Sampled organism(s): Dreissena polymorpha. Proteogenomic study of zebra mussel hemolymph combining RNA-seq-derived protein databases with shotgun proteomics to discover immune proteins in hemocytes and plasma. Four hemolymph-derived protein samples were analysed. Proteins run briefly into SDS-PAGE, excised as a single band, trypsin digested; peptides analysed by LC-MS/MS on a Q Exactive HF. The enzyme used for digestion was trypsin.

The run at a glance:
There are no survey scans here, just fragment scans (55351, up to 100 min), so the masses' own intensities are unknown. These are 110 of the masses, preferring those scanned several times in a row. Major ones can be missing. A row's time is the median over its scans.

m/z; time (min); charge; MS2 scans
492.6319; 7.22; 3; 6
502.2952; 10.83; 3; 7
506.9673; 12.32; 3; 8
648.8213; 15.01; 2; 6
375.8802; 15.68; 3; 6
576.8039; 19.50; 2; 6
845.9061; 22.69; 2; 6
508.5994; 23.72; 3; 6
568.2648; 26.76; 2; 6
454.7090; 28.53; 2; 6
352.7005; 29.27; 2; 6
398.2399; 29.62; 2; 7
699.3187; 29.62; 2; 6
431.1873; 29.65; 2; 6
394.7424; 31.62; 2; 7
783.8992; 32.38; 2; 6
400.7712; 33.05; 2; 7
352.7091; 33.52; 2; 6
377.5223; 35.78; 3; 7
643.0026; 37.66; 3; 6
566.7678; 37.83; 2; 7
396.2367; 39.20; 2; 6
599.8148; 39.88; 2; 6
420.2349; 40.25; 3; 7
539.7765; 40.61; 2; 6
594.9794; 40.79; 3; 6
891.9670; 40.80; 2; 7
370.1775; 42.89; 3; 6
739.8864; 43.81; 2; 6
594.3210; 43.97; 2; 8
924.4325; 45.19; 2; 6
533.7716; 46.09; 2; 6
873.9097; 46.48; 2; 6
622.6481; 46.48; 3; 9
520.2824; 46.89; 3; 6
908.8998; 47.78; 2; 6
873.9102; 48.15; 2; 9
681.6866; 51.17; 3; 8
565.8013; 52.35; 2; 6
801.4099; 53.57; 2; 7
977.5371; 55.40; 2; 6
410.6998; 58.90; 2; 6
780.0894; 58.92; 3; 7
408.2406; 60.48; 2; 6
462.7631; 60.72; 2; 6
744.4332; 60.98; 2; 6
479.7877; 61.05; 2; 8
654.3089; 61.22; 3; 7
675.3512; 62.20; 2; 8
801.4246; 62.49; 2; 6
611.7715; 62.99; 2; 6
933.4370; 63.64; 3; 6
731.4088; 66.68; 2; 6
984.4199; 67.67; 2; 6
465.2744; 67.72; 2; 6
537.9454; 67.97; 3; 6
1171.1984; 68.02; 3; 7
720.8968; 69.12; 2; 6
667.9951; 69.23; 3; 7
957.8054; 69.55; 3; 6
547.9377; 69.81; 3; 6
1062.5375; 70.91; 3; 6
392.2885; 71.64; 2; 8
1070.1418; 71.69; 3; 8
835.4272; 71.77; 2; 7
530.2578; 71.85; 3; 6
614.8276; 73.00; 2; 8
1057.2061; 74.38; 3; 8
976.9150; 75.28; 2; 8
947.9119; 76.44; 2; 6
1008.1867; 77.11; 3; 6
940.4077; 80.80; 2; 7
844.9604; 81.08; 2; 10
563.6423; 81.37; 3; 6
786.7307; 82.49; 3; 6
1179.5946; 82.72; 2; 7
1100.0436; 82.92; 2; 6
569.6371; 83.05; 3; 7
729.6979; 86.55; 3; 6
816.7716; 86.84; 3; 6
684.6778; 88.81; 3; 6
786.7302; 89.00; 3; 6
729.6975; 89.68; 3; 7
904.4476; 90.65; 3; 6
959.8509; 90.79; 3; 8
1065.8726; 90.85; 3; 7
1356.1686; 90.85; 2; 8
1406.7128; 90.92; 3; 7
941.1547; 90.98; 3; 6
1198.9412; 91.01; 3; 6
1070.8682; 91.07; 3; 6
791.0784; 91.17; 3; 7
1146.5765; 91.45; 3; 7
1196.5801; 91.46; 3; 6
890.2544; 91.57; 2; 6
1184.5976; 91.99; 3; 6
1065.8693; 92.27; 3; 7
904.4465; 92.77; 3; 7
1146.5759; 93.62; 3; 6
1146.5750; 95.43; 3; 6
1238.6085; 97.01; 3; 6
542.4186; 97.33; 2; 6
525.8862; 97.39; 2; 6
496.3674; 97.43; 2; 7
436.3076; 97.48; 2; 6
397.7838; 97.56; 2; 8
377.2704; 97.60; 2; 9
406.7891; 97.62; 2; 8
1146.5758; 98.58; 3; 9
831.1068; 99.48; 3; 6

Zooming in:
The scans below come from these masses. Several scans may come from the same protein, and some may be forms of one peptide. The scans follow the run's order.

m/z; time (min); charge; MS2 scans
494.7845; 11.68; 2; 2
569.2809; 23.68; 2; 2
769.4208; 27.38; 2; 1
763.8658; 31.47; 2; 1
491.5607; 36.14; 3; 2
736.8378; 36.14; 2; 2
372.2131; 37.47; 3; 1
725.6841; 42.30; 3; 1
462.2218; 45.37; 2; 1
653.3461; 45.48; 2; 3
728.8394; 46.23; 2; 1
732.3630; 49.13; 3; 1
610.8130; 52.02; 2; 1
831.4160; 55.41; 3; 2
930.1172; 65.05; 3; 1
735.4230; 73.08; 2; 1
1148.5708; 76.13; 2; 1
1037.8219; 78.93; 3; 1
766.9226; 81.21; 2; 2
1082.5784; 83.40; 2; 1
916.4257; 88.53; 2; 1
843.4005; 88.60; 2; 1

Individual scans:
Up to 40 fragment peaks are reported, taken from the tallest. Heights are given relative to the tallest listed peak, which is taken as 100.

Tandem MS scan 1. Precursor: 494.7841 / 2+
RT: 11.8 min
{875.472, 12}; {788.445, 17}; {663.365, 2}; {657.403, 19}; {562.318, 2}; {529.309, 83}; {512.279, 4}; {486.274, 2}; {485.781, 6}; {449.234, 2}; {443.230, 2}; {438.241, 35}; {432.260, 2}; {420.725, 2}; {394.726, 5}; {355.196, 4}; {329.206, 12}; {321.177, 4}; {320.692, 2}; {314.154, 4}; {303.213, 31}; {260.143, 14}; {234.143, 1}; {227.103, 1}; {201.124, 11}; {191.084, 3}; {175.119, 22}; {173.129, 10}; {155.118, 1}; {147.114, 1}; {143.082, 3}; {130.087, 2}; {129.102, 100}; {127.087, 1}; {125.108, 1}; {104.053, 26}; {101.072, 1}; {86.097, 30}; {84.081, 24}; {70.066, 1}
ID: LSMKPEKR (0.99)
From: Actin-modulator (DPMN_121119, A0A9D4GPX7)
Fragment assignments: 529.309 (y4) | 438.241 (y7^2+) | 303.213 (y2) | 86.097 (immonium L/I) | 104.053 (immonium M) | 84.081 (immonium K-NH3) | 175.119 (y1) | 657.403 (y5) | 788.445 (y6) | 260.143 (internal-MK) | 329.206 (y5^2+) | 875.472 (y7) | 201.124 (b2) | 173.129 (a2) | 485.781 (precursor-H2O^2+) | 394.726 (y6^2+) | 512.279 (y4-NH3) | 355.196 (internal-KPE) | 314.154 (b3-H2O) | 486.274 (precursor-NH3^2+) | 443.230 (b4-NH3) | 320.692 (y5-NH3^2+) | 432.260 (y3) | 227.103 (internal-PE) | 70.066 (immonium P)

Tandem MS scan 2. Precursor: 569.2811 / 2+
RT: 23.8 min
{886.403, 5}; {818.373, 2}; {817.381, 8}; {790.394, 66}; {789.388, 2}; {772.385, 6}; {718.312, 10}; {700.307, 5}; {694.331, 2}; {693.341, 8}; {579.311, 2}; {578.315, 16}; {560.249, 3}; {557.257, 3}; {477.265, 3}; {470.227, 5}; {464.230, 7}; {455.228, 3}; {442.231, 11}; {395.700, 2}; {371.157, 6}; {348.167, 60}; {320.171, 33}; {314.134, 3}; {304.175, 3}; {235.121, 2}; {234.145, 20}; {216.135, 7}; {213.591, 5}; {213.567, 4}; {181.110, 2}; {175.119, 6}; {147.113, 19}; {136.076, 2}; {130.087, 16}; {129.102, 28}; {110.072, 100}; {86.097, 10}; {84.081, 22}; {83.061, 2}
ID: (pyro)-QVHPDTGVSSK (0.99)
From: Histone H2B (DPMN_194676, A0A9D3XW91)
Fragment assignments: 110.072 (immonium H) | 790.394 (y8) | 348.167 (b3) | 320.171 (a3) | 129.102 (y1-H2O) | 84.081 (immonium K-NH3) | 234.145 (y2) | 147.113 (y1) | 578.315 (y6) | 130.087 (y1-NH3) | 718.312 (b7) | 817.381 (b8) | 693.341 (y7) | 464.230 (y9^2+) | 216.135 (y2-H2O) | 371.157 (internal-PDTG) | 772.385 (y8-H2O) | 700.307 (b7-H2O) | 470.227 (internal-PDTGV) | 886.403 (b9-H2O) | 455.228 (y9-H2O^2+) | 557.257 (internal-PDTGVS) | 477.265 (y5) | 560.249 (b5) | 314.134 (internal-PDT) | 395.700 (y8^2+) | 789.388 (a8) | 235.121 (internal-HP)

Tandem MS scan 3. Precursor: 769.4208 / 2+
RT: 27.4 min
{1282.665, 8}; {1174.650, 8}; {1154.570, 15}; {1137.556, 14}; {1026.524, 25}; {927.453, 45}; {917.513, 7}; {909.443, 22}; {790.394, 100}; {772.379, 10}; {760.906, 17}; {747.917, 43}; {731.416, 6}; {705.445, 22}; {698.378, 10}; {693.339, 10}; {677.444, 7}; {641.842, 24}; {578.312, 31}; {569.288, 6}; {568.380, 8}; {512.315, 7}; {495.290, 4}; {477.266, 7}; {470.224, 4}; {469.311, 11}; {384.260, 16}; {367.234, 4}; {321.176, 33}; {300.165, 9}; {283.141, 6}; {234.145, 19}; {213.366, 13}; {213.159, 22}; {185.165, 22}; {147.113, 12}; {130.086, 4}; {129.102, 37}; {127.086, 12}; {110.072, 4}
ID: not identified

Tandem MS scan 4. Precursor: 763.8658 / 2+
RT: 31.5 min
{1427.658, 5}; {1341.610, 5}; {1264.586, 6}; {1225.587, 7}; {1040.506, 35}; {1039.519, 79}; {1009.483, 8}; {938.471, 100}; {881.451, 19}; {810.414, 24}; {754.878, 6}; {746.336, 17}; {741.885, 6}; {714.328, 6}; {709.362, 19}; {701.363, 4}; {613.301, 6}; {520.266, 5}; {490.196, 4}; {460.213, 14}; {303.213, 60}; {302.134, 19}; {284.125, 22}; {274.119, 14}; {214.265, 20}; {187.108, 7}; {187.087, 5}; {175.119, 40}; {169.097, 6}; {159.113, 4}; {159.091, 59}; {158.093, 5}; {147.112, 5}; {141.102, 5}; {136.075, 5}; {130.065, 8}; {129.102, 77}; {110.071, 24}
ID: VSDWTGATYQDKR (0.99)
From: Eukaryotic translation initiation factor 3 subunit D (DPMN_041389, A0A9D4CZB3)
Fragment assignments: 938.471 (y8) | 1039.519 (y9) | 303.213 (y2) | 159.091 (immonium W) | 175.119 (y1) | 810.414 (y6) | 284.125 (b3-H2O) | 709.362 (y5) | 881.451 (y7) | 302.134 (b3) | 187.108 (b2) | 1225.587 (y10) | 714.328 (y12^2+) | 613.301 (y10^2+) | 169.097 (b2-H2O) | 136.075 (immonium Y) | 520.266 (y9^2+) | 1427.658 (y12) | 158.093 (y1-NH3) | 490.196 (internal-SDWT) | 159.113 (a2)

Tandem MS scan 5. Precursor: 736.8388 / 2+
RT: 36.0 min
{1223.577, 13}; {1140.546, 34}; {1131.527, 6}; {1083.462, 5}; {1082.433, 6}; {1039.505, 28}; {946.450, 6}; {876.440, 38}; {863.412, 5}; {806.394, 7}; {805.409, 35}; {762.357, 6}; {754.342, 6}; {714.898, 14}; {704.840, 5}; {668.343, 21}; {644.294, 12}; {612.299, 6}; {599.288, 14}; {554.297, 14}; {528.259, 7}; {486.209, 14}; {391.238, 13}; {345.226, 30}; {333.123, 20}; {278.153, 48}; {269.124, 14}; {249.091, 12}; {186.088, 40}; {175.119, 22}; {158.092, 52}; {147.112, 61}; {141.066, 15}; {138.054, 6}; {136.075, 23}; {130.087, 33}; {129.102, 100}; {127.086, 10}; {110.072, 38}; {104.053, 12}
ID: NAM(ox)TYAHNYLMK (0.99)
From: Actin-modulator (DPMN_121119, A0A9D4GPX7)
Fragment assignments: 129.102 (y1-H2O) | 147.112 (y1) | 158.092 (a2) | 278.153 (y2) | 186.088 (b2) | 110.072 (immonium H) | 876.440 (y7) | 805.409 (y6) | 1140.546 (y9) | 130.087 (y1-NH3) | 1039.505 (y8) | 136.075 (immonium Y) | 668.343 (y5) | 333.123 (b3) | 554.297 (y4) | 486.209 (internal-YAHN) | 269.124 (b3-CH4SO) | 391.238 (y3) | 249.091 (internal-M(ox)T) | 644.294 (y10^2+) | 104.053 (immonium M) | 528.259 (internal-HNYL) | 1082.433 (b9) | 1131.527 (b10-CH4SO) | 612.299 (y10-CH4SO^2+) | 704.840 (precursor-CH4SO^2+)

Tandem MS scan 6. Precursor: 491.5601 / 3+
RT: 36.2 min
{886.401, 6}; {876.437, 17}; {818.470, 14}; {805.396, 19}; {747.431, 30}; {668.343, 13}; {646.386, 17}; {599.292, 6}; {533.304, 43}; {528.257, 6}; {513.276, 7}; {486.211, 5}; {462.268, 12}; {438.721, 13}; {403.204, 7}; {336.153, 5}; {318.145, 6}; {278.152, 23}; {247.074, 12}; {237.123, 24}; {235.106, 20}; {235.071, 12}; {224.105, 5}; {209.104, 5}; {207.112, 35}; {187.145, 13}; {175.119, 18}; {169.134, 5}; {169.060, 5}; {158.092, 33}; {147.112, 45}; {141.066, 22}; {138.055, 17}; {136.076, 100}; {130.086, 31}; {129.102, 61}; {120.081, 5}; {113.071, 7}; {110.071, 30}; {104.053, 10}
Same neutral mass as scan 5, in a different charge state and at about the same time. Recurring here: that scan's y1, y2, y5, y6 and y7.
ID: NAM(ox)TYAHNYLMK (0.90)
From: Actin-modulator (DPMN_121119, A0A9D4GPX7)
Fragment assignments: 136.076 (immonium Y) | 129.102 (y1-H2O) | 147.112 (y1) | 207.112 (internal-YA-CO) | 158.092 (a2) | 130.086 (y1-NH3) | 110.071 (immonium H) | 278.152 (y2) | 235.106 (internal-YA) | 805.396 (y6) | 876.437 (y7) | 668.343 (y5) | 438.721 (y7^2+) | 104.053 (immonium M) | 403.204 (y6^2+) | 318.145 (internal-TYA-H2O) | 528.257 (internal-HNYL) | 169.060 (b2-NH3) | 486.211 (internal-YAHN) | 209.104 (internal-AH) | 336.153 (internal-TYA)

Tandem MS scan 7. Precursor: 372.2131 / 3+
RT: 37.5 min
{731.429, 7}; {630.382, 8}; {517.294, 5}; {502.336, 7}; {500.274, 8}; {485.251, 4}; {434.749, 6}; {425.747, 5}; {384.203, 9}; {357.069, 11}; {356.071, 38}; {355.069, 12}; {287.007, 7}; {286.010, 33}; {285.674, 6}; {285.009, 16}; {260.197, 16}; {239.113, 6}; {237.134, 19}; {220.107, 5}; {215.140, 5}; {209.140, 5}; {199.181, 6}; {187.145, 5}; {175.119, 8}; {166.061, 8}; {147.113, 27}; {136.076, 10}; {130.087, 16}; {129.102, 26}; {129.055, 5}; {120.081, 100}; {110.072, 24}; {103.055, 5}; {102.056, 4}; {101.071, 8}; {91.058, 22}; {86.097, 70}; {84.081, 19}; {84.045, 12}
ID: FVHTLQELK (0.99)
From: Cytoplasmic dynein 1 intermediate chain 2 (DPMN_031507, A0A9D4RI41)
Fragment assignments: 120.081 (immonium F) | 86.097 (immonium L/I) | 147.113 (y1) | 129.102 (y1-H2O) | 110.072 (immonium H) | 237.134 (internal-VH) | 84.081 (immonium K-NH3) | 130.087 (y1-NH3) | 260.197 (y2) | 84.045 (immonium E-H2O) | 384.203 (b3) | 630.382 (y5) | 101.071 (immonium Q) | 500.274 (y4-NH3) | 731.429 (y6) | 239.113 (internal-HT) | 434.749 (y7^2+) | 425.747 (y7-H2O^2+) | 517.294 (y4) | 187.145 (internal-TL-CO) | 215.140 (internal-TL) | 209.140 (internal-VH-CO) | 485.251 (b4) | 102.056 (immonium E)

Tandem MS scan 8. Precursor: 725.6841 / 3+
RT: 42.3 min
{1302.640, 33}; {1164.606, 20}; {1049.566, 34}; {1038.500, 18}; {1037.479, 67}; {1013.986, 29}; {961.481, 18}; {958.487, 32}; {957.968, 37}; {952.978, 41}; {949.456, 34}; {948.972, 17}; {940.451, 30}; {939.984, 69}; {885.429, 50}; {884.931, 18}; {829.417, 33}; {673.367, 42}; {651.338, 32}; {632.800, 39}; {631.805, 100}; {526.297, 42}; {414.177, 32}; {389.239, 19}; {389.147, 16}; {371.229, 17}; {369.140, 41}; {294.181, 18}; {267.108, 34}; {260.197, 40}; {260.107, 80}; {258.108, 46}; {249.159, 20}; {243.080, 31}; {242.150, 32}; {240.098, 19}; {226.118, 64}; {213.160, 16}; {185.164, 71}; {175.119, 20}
ID: MQEQLQDHDFTKFHELK selected as M+1 (0.99)
From: Achaete scute target 1 (DPMN_089034, A0A9D4KXE8)
Fragment assignments: 260.107 (b2) | 885.429 (y14-NH3^2+ isotope) | 526.297 (y4) | 673.367 (y5) | 260.197 (y2) | 957.968 (y15^2+) | 1049.566 (y8) | 949.456 (y15-NH3^2+) | 829.417 (y13^2+) | 651.338 (y10^2+) | 414.177 (internal-FHE) | 243.080 (b2-NH3) | 1164.606 (y9) | 389.239 (y3) | 884.931 (y14-NH3^2+) | 371.229 (y3-H2O) | 948.972 (y15-H2O^2+) | 389.147 (b3)

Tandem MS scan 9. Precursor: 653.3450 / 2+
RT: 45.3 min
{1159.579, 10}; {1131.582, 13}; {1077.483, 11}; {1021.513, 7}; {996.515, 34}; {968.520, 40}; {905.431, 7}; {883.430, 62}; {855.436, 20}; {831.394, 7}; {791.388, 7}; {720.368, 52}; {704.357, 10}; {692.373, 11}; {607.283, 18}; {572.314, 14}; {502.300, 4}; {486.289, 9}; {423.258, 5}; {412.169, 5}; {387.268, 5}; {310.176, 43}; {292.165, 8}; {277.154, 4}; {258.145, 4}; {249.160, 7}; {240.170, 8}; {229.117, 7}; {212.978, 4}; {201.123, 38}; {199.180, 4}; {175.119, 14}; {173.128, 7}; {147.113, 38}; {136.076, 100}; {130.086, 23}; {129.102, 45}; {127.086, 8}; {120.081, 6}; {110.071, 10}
ID: RESYAIYIYK (0.99)
From: Histone H2B (DPMN_194676, A0A9D3XW91)
Fragment assignments: 136.076 (immonium Y) | 883.430 (b7) | 720.368 (b6) | 129.102 (y1-H2O) | 310.176 (y2) | 968.520 (a8) | 147.113 (y1) | 996.515 (b8) | 130.086 (y1-NH3) | 855.436 (a7) | 607.283 (b5) | 1131.582 (a9) | 692.373 (a6) | 1159.579 (b9) | 292.165 (y2-H2O) | 249.160 (internal-IY-CO) | 423.258 (y3) | 277.154 (internal-IY)

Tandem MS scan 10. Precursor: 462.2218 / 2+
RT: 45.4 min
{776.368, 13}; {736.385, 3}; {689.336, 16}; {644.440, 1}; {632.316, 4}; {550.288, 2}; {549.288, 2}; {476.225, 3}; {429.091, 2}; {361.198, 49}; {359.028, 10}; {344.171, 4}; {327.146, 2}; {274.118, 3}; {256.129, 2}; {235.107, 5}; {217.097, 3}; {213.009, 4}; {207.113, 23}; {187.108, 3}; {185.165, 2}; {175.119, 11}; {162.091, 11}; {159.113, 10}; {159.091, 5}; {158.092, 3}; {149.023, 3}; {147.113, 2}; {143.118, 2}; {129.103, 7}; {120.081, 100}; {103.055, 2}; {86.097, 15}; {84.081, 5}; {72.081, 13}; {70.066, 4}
ID: FSGGVDWR (0.99)
From: Eukaryotic translation initiation factor 3 subunit D (DPMN_041389, A0A9D4CZB3)
Fragment assignments: 120.081 (immonium F) | 361.198 (y2) | 207.113 (a2) | 689.336 (y6) | 776.368 (y7) | 72.081 (immonium V) | 175.119 (y1) | 235.107 (b2) | 159.091 (immonium W) | 344.171 (y2-NH3) | 632.316 (y5) | 476.225 (y3) | 158.092 (y1-NH3) | 274.118 (b3-H2O) | 217.097 (b2-H2O)

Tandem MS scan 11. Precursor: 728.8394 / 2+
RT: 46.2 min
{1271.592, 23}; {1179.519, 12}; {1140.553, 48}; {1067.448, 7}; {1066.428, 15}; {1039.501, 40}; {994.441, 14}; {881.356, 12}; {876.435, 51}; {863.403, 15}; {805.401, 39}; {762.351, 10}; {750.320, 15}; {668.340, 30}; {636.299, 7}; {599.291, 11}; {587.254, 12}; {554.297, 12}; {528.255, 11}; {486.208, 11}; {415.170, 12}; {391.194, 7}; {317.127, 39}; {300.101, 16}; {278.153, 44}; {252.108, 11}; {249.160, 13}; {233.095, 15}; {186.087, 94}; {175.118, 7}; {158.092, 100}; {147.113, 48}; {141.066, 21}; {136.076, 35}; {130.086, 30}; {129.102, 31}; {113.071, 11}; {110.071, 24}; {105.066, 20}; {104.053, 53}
Against scan 6, the neutral mass is about 15.99 Da lighter. Shared peaks include that scan's y1, y2, y5, y6 and y7.
ID: NAMTYAHNYLMK (0.99)
From: Actin-modulator (DPMN_121119, A0A9D4GPX7)
Fragment assignments: 158.092 (a2) | 186.087 (b2) | 104.053 (immonium M) | 876.435 (y7) | 147.113 (y1) | 1140.553 (y9) | 278.153 (y2) | 1039.501 (y8) | 805.401 (y6) | 317.127 (b3) | 136.076 (immonium Y) | 129.102 (y1-H2O) | 668.340 (y5) | 130.086 (y1-NH3) | 110.071 (immonium H) | 1271.592 (y10) | 300.101 (b3-NH3) | 1066.428 (b9) | 233.095 (internal-MT) | 554.297 (y4) | 415.170 (internal-HNY) | 1179.519 (b10) | 252.108 (internal-HN) | 486.208 (internal-YAHN) | 528.255 (internal-HNYL) | 636.299 (y10^2+) | 391.194 (internal-NYL)

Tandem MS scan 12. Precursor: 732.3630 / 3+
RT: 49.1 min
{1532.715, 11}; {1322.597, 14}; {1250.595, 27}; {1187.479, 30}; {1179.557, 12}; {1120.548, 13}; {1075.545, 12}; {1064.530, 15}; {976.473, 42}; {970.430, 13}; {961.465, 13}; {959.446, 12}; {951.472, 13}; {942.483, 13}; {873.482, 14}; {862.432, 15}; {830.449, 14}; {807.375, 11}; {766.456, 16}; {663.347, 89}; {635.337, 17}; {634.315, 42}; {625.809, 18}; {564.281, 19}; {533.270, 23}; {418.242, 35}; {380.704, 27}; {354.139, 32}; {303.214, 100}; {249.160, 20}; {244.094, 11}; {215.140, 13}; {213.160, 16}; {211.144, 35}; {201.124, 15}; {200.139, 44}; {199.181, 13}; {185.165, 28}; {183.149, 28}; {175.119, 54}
ID: TDHPLVPISC(cam)VNEVTN(deam)DKR (0.99)
From: Actin-modulator (DPMN_121119, A0A9D4GPX7)
Fragment assignments: 303.214 (y2) | 663.347 (b6) | 175.119 (y1) | 634.315 (y5) | 976.473 (y8) | 418.242 (y3) | 211.144 (internal-PL) | 354.139 (b3) | 183.149 (internal-PL-CO) | 185.165 (internal-LV-CO) | 380.704 (b7^2+) | 533.270 (y4) | 564.281 (b5) | 213.160 (internal-LV) | 201.124 (internal-IS) | 862.432 (y7) | 873.482 (b8) | 1322.597 (y11) | 1120.548 (b10) | 1075.545 (y9) | 959.446 (y8-NH3) | 244.094 (internal-NE)

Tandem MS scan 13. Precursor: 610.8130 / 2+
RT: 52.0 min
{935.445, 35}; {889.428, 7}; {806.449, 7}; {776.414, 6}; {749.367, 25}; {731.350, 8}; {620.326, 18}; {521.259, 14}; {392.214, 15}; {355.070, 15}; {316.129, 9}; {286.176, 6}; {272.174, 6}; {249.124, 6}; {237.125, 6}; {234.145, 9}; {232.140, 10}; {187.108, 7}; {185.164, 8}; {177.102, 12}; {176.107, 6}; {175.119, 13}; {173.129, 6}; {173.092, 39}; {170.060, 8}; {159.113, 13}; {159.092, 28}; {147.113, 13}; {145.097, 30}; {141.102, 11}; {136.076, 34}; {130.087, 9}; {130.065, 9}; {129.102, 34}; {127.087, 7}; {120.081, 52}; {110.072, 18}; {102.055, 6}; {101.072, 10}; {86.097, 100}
ID: TAIWEVEGTSK (0.99)
From: Uncharacterized protein (DPMN_000798, A0A9D4RSC7)
Fragment assignments: 86.097 (immonium L/I) | 173.092 (b2) | 935.445 (y8) | 129.102 (y1-H2O) | 145.097 (a2) | 159.092 (immonium W) | 749.367 (y7) | 620.326 (y6) | 392.214 (y4) | 521.259 (y5) | 147.113 (y1) | 130.087 (y1-NH3) | 234.145 (y2) | 316.129 (internal-WE) | 731.350 (y7-H2O) | 102.055 (immonium E) | 286.176 (b3)

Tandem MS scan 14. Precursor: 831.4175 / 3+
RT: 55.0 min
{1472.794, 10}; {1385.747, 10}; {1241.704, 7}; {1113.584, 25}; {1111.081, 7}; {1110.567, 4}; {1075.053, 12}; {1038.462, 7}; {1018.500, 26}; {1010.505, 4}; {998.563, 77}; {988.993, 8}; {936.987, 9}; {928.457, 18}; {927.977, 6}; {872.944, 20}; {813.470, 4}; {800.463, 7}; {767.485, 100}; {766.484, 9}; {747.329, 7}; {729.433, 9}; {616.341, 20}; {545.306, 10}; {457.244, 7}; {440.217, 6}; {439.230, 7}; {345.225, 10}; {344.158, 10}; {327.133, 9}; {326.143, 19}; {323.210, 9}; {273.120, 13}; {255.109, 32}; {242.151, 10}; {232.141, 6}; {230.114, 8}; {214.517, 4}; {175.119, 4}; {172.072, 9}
ID: GNTALYQGGSASGSKDPTALAAEIGR (0.99)
From: a variant or close relative of t-SNARE coiled-coil homology domain-containing protein (DPMN_085390, A0A9D3YCL5)
Fragment assignments: 998.563 (y10) | 255.109 (b3-H2O) | 1018.500 (y21^2+) | 1113.584 (y11) | 872.944 (y19^2+) | 616.341 (y6) | 326.143 (b4-H2O) | 928.457 (y20-NH3^2+) | 273.120 (b3) | 1075.053 (y22^2+) | 545.306 (y5) | 1385.747 (y14) | 344.158 (b4) | 345.225 (y3) | 729.433 (y7) | 172.072 (b2) | 327.133 (b4-NH3) | 936.987 (y20^2+) | 800.463 (y8) | 457.244 (b5) | 439.230 (b5-H2O) | 440.217 (b5-NH3) | 927.977 (y20-H2O^2+) | 232.141 (y2) | 175.119 (y1) | 1110.567 (y23^2+)

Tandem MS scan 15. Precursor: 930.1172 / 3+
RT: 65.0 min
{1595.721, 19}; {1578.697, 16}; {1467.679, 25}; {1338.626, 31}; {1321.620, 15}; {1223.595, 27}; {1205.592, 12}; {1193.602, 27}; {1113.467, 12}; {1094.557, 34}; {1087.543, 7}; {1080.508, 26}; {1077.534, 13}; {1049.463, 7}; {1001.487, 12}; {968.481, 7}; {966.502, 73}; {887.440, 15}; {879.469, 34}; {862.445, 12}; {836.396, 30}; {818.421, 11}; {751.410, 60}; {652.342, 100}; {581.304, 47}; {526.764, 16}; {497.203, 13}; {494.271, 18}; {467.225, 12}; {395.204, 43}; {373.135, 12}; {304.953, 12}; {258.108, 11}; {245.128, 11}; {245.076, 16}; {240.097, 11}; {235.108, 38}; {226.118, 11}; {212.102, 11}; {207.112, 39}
ID: YAFDKPNPFIQEDEQSQVASVGYR (0.90)
From: Eukaryotic translation initiation factor 3 subunit D (DPMN_041389, A0A9D4CZB3)
Fragment assignments: 652.342 (y6) | 966.502 (y9) | 751.410 (y7) | 581.304 (y5) | 395.204 (y3) | 207.112 (a2) | 235.108 (b2) | 879.469 (y8) | 1094.557 (y10) | 1338.626 (y12) | 836.396 (b7) | 1193.602 (b10) | 1223.595 (y11) | 1080.508 (b9) | 1467.679 (y13) | 1595.721 (y14) | 494.271 (y4) | 1578.697 (y14-NH3) | 245.076 (internal-ED) | 1321.620 (y12-NH3) | 497.203 (b4) | 1077.534 (y10-NH3) | 862.445 (y8-NH3) | 373.135 (internal-QED) | 467.225 (b8^2+) | 1205.592 (y11-H2O) | 212.102 (internal-PN) | 258.108 (internal-QE) | 240.097 (internal-QE-H2O) | 245.128 (internal-PF)

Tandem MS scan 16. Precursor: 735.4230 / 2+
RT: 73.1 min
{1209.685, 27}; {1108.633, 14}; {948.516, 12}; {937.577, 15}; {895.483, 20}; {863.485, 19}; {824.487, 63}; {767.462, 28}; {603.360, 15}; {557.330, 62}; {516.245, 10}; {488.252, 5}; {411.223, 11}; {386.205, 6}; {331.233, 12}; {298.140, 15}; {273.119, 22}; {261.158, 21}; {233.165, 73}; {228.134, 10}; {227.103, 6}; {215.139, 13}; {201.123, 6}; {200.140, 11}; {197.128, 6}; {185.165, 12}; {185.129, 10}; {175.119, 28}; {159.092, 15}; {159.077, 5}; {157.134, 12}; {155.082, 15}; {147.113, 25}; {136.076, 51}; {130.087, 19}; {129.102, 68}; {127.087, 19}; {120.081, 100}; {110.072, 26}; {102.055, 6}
ID: FITGNLGPLPEAIK (0.99)
From: TOG domain-containing protein (DPMN_001016, A0A9D4MJE9)
Fragment assignments: 120.081 (immonium F) | 233.165 (a2) | 129.102 (y1-H2O) | 824.487 (y8) | 557.330 (y5) | 767.462 (y7) | 1209.685 (y12) | 147.113 (y1) | 273.119 (internal-TGN) | 261.158 (b2) | 127.087 (internal-GP-CO) | 130.087 (y1-NH3) | 298.140 (internal-PEA) | 937.577 (y9) | 155.082 (internal-GP) | 1108.633 (y11) | 215.139 (internal-IT) | 331.233 (y3) | 157.134 (internal-AI-CO) | 200.140 (internal-NL-CO) | 411.223 (internal-LPEA) | 516.245 (b5-NH3) | 185.129 (internal-AI) | 228.134 (internal-NL) | 102.055 (immonium E) | 197.128 (internal-IT-H2O) | 386.205 (internal-ITGN) | 227.103 (internal-PE) | 159.077 (internal-TG)

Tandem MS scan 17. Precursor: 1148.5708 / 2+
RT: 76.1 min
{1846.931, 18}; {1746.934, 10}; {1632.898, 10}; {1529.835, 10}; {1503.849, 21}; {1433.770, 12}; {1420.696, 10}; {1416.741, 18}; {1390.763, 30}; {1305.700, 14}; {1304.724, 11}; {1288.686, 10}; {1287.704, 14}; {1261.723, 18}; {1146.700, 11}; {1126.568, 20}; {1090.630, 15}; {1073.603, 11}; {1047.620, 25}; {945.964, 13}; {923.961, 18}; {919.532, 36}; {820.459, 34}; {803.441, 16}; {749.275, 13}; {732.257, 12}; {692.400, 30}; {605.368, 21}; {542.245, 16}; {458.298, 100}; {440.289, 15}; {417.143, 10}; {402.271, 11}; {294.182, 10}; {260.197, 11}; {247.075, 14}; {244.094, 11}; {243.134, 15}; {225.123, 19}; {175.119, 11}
ID: unknown

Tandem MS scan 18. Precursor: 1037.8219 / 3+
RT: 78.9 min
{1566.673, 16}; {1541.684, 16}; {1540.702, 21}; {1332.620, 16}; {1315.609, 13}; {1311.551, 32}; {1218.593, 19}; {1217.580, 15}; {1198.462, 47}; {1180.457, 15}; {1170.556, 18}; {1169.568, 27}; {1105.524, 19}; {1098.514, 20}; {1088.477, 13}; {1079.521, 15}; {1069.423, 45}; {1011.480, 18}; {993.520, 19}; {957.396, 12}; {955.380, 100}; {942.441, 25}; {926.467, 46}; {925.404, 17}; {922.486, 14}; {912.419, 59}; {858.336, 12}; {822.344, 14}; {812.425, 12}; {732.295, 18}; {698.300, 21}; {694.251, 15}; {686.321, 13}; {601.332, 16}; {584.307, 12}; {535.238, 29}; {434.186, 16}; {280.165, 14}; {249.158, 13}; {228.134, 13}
ID: LRNDLEANPESVDFEEMQAYDVADLVK selected as M+1 (0.30); alternatively LRNDLEANPESVDFEEMQ(deam)AYDVADLVK (0.25)
The extra dalton could be deamidation or an isotope peak.
From: Rho GTPase-activating protein 7 (DPMN_113419, A0A9D4KHH2), if the peptide is right
Fragment assignments (best match): 926.467 (b8) | 993.520 (y9) | 922.486 (y8) | 812.425 (b7)

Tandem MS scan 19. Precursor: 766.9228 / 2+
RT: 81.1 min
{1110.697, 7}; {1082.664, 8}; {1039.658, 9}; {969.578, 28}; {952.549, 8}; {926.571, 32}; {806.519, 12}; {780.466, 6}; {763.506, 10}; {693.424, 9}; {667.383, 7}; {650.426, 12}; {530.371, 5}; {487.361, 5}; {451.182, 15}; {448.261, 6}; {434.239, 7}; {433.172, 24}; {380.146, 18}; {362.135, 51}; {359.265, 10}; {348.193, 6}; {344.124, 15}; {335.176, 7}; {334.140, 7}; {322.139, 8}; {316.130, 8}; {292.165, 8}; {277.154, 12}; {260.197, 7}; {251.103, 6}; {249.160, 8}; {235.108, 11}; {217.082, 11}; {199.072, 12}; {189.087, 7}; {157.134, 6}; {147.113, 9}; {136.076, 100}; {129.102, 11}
ID: ESYAIYIYK(carb)VLK (0.70)
From: Histone H2B (DPMN_194676, A0A9D3XW91), if the peptide is right
Fragment assignments: 136.076 (immonium Y) | 362.135 (b3-H2O) | 969.578 (y7) | 433.172 (b4-H2O) | 380.146 (b3) | 451.182 (b4) | 277.154 (internal-IY) | 199.072 (b2-H2O) | 806.519 (y6) | 235.108 (internal-YA) | 129.102 (y1-H2O) | 217.082 (b2) | 359.265 (y3) | 693.424 (y5) | 147.113 (y1) | 1082.664 (y8) | 952.549 (y7-NH3) | 322.139 (internal-SYA) | 249.160 (internal-IY-CO) | 260.197 (y2) | 189.087 (a2) | 434.239 (internal-YK(carb)V) | 251.103 (internal-SY) | 348.193 (internal-YAI) | 530.371 (y4)

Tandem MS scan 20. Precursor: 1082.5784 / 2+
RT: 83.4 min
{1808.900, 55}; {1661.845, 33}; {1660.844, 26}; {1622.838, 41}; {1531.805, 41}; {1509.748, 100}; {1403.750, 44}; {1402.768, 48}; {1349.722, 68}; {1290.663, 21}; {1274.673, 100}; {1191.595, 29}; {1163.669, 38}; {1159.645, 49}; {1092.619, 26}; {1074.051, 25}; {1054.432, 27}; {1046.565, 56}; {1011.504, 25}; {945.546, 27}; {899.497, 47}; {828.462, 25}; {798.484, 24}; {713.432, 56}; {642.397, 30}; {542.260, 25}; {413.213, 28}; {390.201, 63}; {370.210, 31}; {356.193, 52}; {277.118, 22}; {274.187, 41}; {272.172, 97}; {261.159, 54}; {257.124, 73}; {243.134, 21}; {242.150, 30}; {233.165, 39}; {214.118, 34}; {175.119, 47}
ID: LFELEEKDLFADLQSLPR selected as M+1 (0.99)
From: Achaete scute target 1 (DPMN_089034, A0A9D4KXE8)
Fragment assignments: 1274.673 (y11) | 272.172 (y2) | 390.201 (b3) | 1046.565 (y9) | 713.432 (y6) | 261.159 (b2) | 1159.645 (y10) | 1402.768 (y12) | 175.119 (y1) | 899.497 (y8) | 1531.805 (y13) | 233.165 (a2) | 1661.845 (y14 isotope) | 242.150 (internal-LQ) | 1660.844 (y14) | 828.462 (y7) | 277.118 (internal-FE) | 243.134 (internal-EL)

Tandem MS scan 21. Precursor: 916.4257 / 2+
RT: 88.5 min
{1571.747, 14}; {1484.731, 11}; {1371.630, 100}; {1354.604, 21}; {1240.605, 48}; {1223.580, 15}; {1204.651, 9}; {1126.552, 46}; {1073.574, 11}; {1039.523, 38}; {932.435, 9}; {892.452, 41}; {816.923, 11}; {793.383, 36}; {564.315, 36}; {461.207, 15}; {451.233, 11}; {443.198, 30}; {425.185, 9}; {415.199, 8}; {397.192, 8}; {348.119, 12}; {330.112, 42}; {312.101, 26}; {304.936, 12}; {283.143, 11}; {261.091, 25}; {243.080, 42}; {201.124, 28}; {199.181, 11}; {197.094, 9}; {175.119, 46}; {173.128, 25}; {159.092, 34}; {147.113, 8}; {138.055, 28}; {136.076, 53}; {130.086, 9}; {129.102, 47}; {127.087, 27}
ID: (ac)-AM(ox)SIMNSFVNDIFER (0.85)
From: Histone H2B (DPMN_194676, A0A9D3XW91)
Fragment assignments: 1371.630 (y11) | 1240.605 (y10) | 175.119 (y1) | 1126.552 (y9) | 330.112 (b3-H2O) | 243.080 (b2-H2O) | 892.452 (y7) | 1039.523 (y8) | 793.383 (y6) | 564.315 (y4) | 443.198 (b4-H2O) | 201.124 (internal-SI) | 261.091 (b2) | 173.128 (internal-SI-CO) | 1354.604 (y11-NH3) | 1223.580 (y10-NH3) | 461.207 (b4) | 1571.747 (y13) | 348.119 (b3) | 451.233 (y3) | 1484.731 (y12) | 197.094 (b2-CH4SO)

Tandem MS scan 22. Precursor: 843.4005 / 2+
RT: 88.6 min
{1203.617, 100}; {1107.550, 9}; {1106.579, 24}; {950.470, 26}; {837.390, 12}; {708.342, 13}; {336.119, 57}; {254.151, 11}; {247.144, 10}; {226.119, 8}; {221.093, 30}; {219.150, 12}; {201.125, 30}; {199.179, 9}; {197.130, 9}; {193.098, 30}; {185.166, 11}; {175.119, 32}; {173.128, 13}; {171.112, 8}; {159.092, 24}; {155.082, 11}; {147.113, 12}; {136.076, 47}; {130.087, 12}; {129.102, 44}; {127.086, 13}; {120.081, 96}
ID: GYDFPGVLEWFAER (0.99)
From: Achaete scute target 1 (DPMN_089034, A0A9D4KXE8)
Fragment assignments: 1203.617 (y10) | 120.081 (immonium F) | 336.119 (b3) | 136.076 (immonium Y) | 175.119 (y1) | 193.098 (a2) | 221.093 (b2) | 950.470 (y7) | 1106.579 (y9) | 159.092 (immonium W) | 708.342 (y5) | 127.086 (internal-PG-CO) | 837.390 (y6) | 155.082 (internal-PG) | 254.151 (internal-PGV)

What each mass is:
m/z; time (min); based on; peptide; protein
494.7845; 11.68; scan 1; LSMKPEKR; Actin-modulator (A0A9D4GPX7)
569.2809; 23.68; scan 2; (pyro)-QVHPDTGVSSK; Histone H2B (A0A9D3XW91)
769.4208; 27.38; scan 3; unlabelled; -
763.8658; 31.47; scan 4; VSDWTGATYQDKR; Eukaryotic translation initiation factor 3 subunit D (A0A9D4CZB3)
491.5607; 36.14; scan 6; NAM(ox)TYAHNYLMK; Actin-modulator (A0A9D4GPX7)
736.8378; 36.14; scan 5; NAM(ox)TYAHNYLMK; Actin-modulator (A0A9D4GPX7)
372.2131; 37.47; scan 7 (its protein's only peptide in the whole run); FVHTLQELK; Cytoplasmic dynein 1 intermediate chain 2 (A0A9D4RI41) (rests on one peptide)
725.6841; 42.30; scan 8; MQEQLQDHDFTKFHELK selected as M+1; Achaete scute target 1 (A0A9D4KXE8)
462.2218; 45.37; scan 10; FSGGVDWR; Eukaryotic translation initiation factor 3 subunit D (A0A9D4CZB3)
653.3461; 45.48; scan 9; RESYAIYIYK; Histone H2B (A0A9D3XW91)
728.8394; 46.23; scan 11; NAMTYAHNYLMK; Actin-modulator (A0A9D4GPX7)
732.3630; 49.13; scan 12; TDHPLVPISC(cam)VNEVTN(deam)DKR; Actin-modulator (A0A9D4GPX7)
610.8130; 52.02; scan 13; TAIWEVEGTSK; Uncharacterized protein (A0A9D4RSC7)
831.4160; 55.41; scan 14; GNTALYQGGSASGSKDPTALAAEIGR; a variant or close relative of t-SNARE coiled-coil homology domain-containing protein (A0A9D3YCL5)
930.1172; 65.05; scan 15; YAFDKPNPFIQEDEQSQVASVGYR; Eukaryotic translation initiation factor 3 subunit D (A0A9D4CZB3)
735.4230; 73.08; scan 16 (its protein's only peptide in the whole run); FITGNLGPLPEAIK; TOG domain-containing protein (A0A9D4MJE9) (rests on one peptide)
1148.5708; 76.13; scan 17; unlabelled; -
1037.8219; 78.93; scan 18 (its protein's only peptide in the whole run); LRNDLEANPESVDFEEMQAYDVADLVK selected as M+1 (only a guess); Rho GTPase-activating protein 7 (A0A9D4KHH2), if the peptide is right (rests on one peptide)
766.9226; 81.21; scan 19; ESYAIYIYK(carb)VLK (uncertain); Histone H2B (A0A9D3XW91), if the peptide is right
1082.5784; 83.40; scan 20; LFELEEKDLFADLQSLPR selected as M+1; Achaete scute target 1 (A0A9D4KXE8)
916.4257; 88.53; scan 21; (ac)-AM(ox)SIMNSFVNDIFER; Histone H2B (A0A9D3XW91)
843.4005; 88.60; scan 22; GYDFPGVLEWFAER; Achaete scute target 1 (A0A9D4KXE8)

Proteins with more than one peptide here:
- Scans 1, 5, 6, 11 and 12: 3 peptides of Actin-modulator (DPMN_121119, A0A9D4GPX7). These scans cover residues 284-291 and 329-359 of its 366 residues.
- Scans 2, 9 and 21: 3 peptides of Histone H2B (DPMN_194676, A0A9D3XW91). These scans cover residues 33-42 and 46-71 of its 171 residues. Scan 19 may belong here too.
- Scans 4, 10 and 15: 3 peptides of Eukaryotic translation initiation factor 3 subunit D (DPMN_041389, A0A9D4CZB3). These scans cover residues 42-54, 340-363 and 407-414 of its 554 residues.
- Scans 8, 20 and 22: 3 peptides of Achaete scute target 1 (DPMN_089034, A0A9D4KXE8). These scans cover residues 166-179, 268-285 and 357-373 of its 538 residues.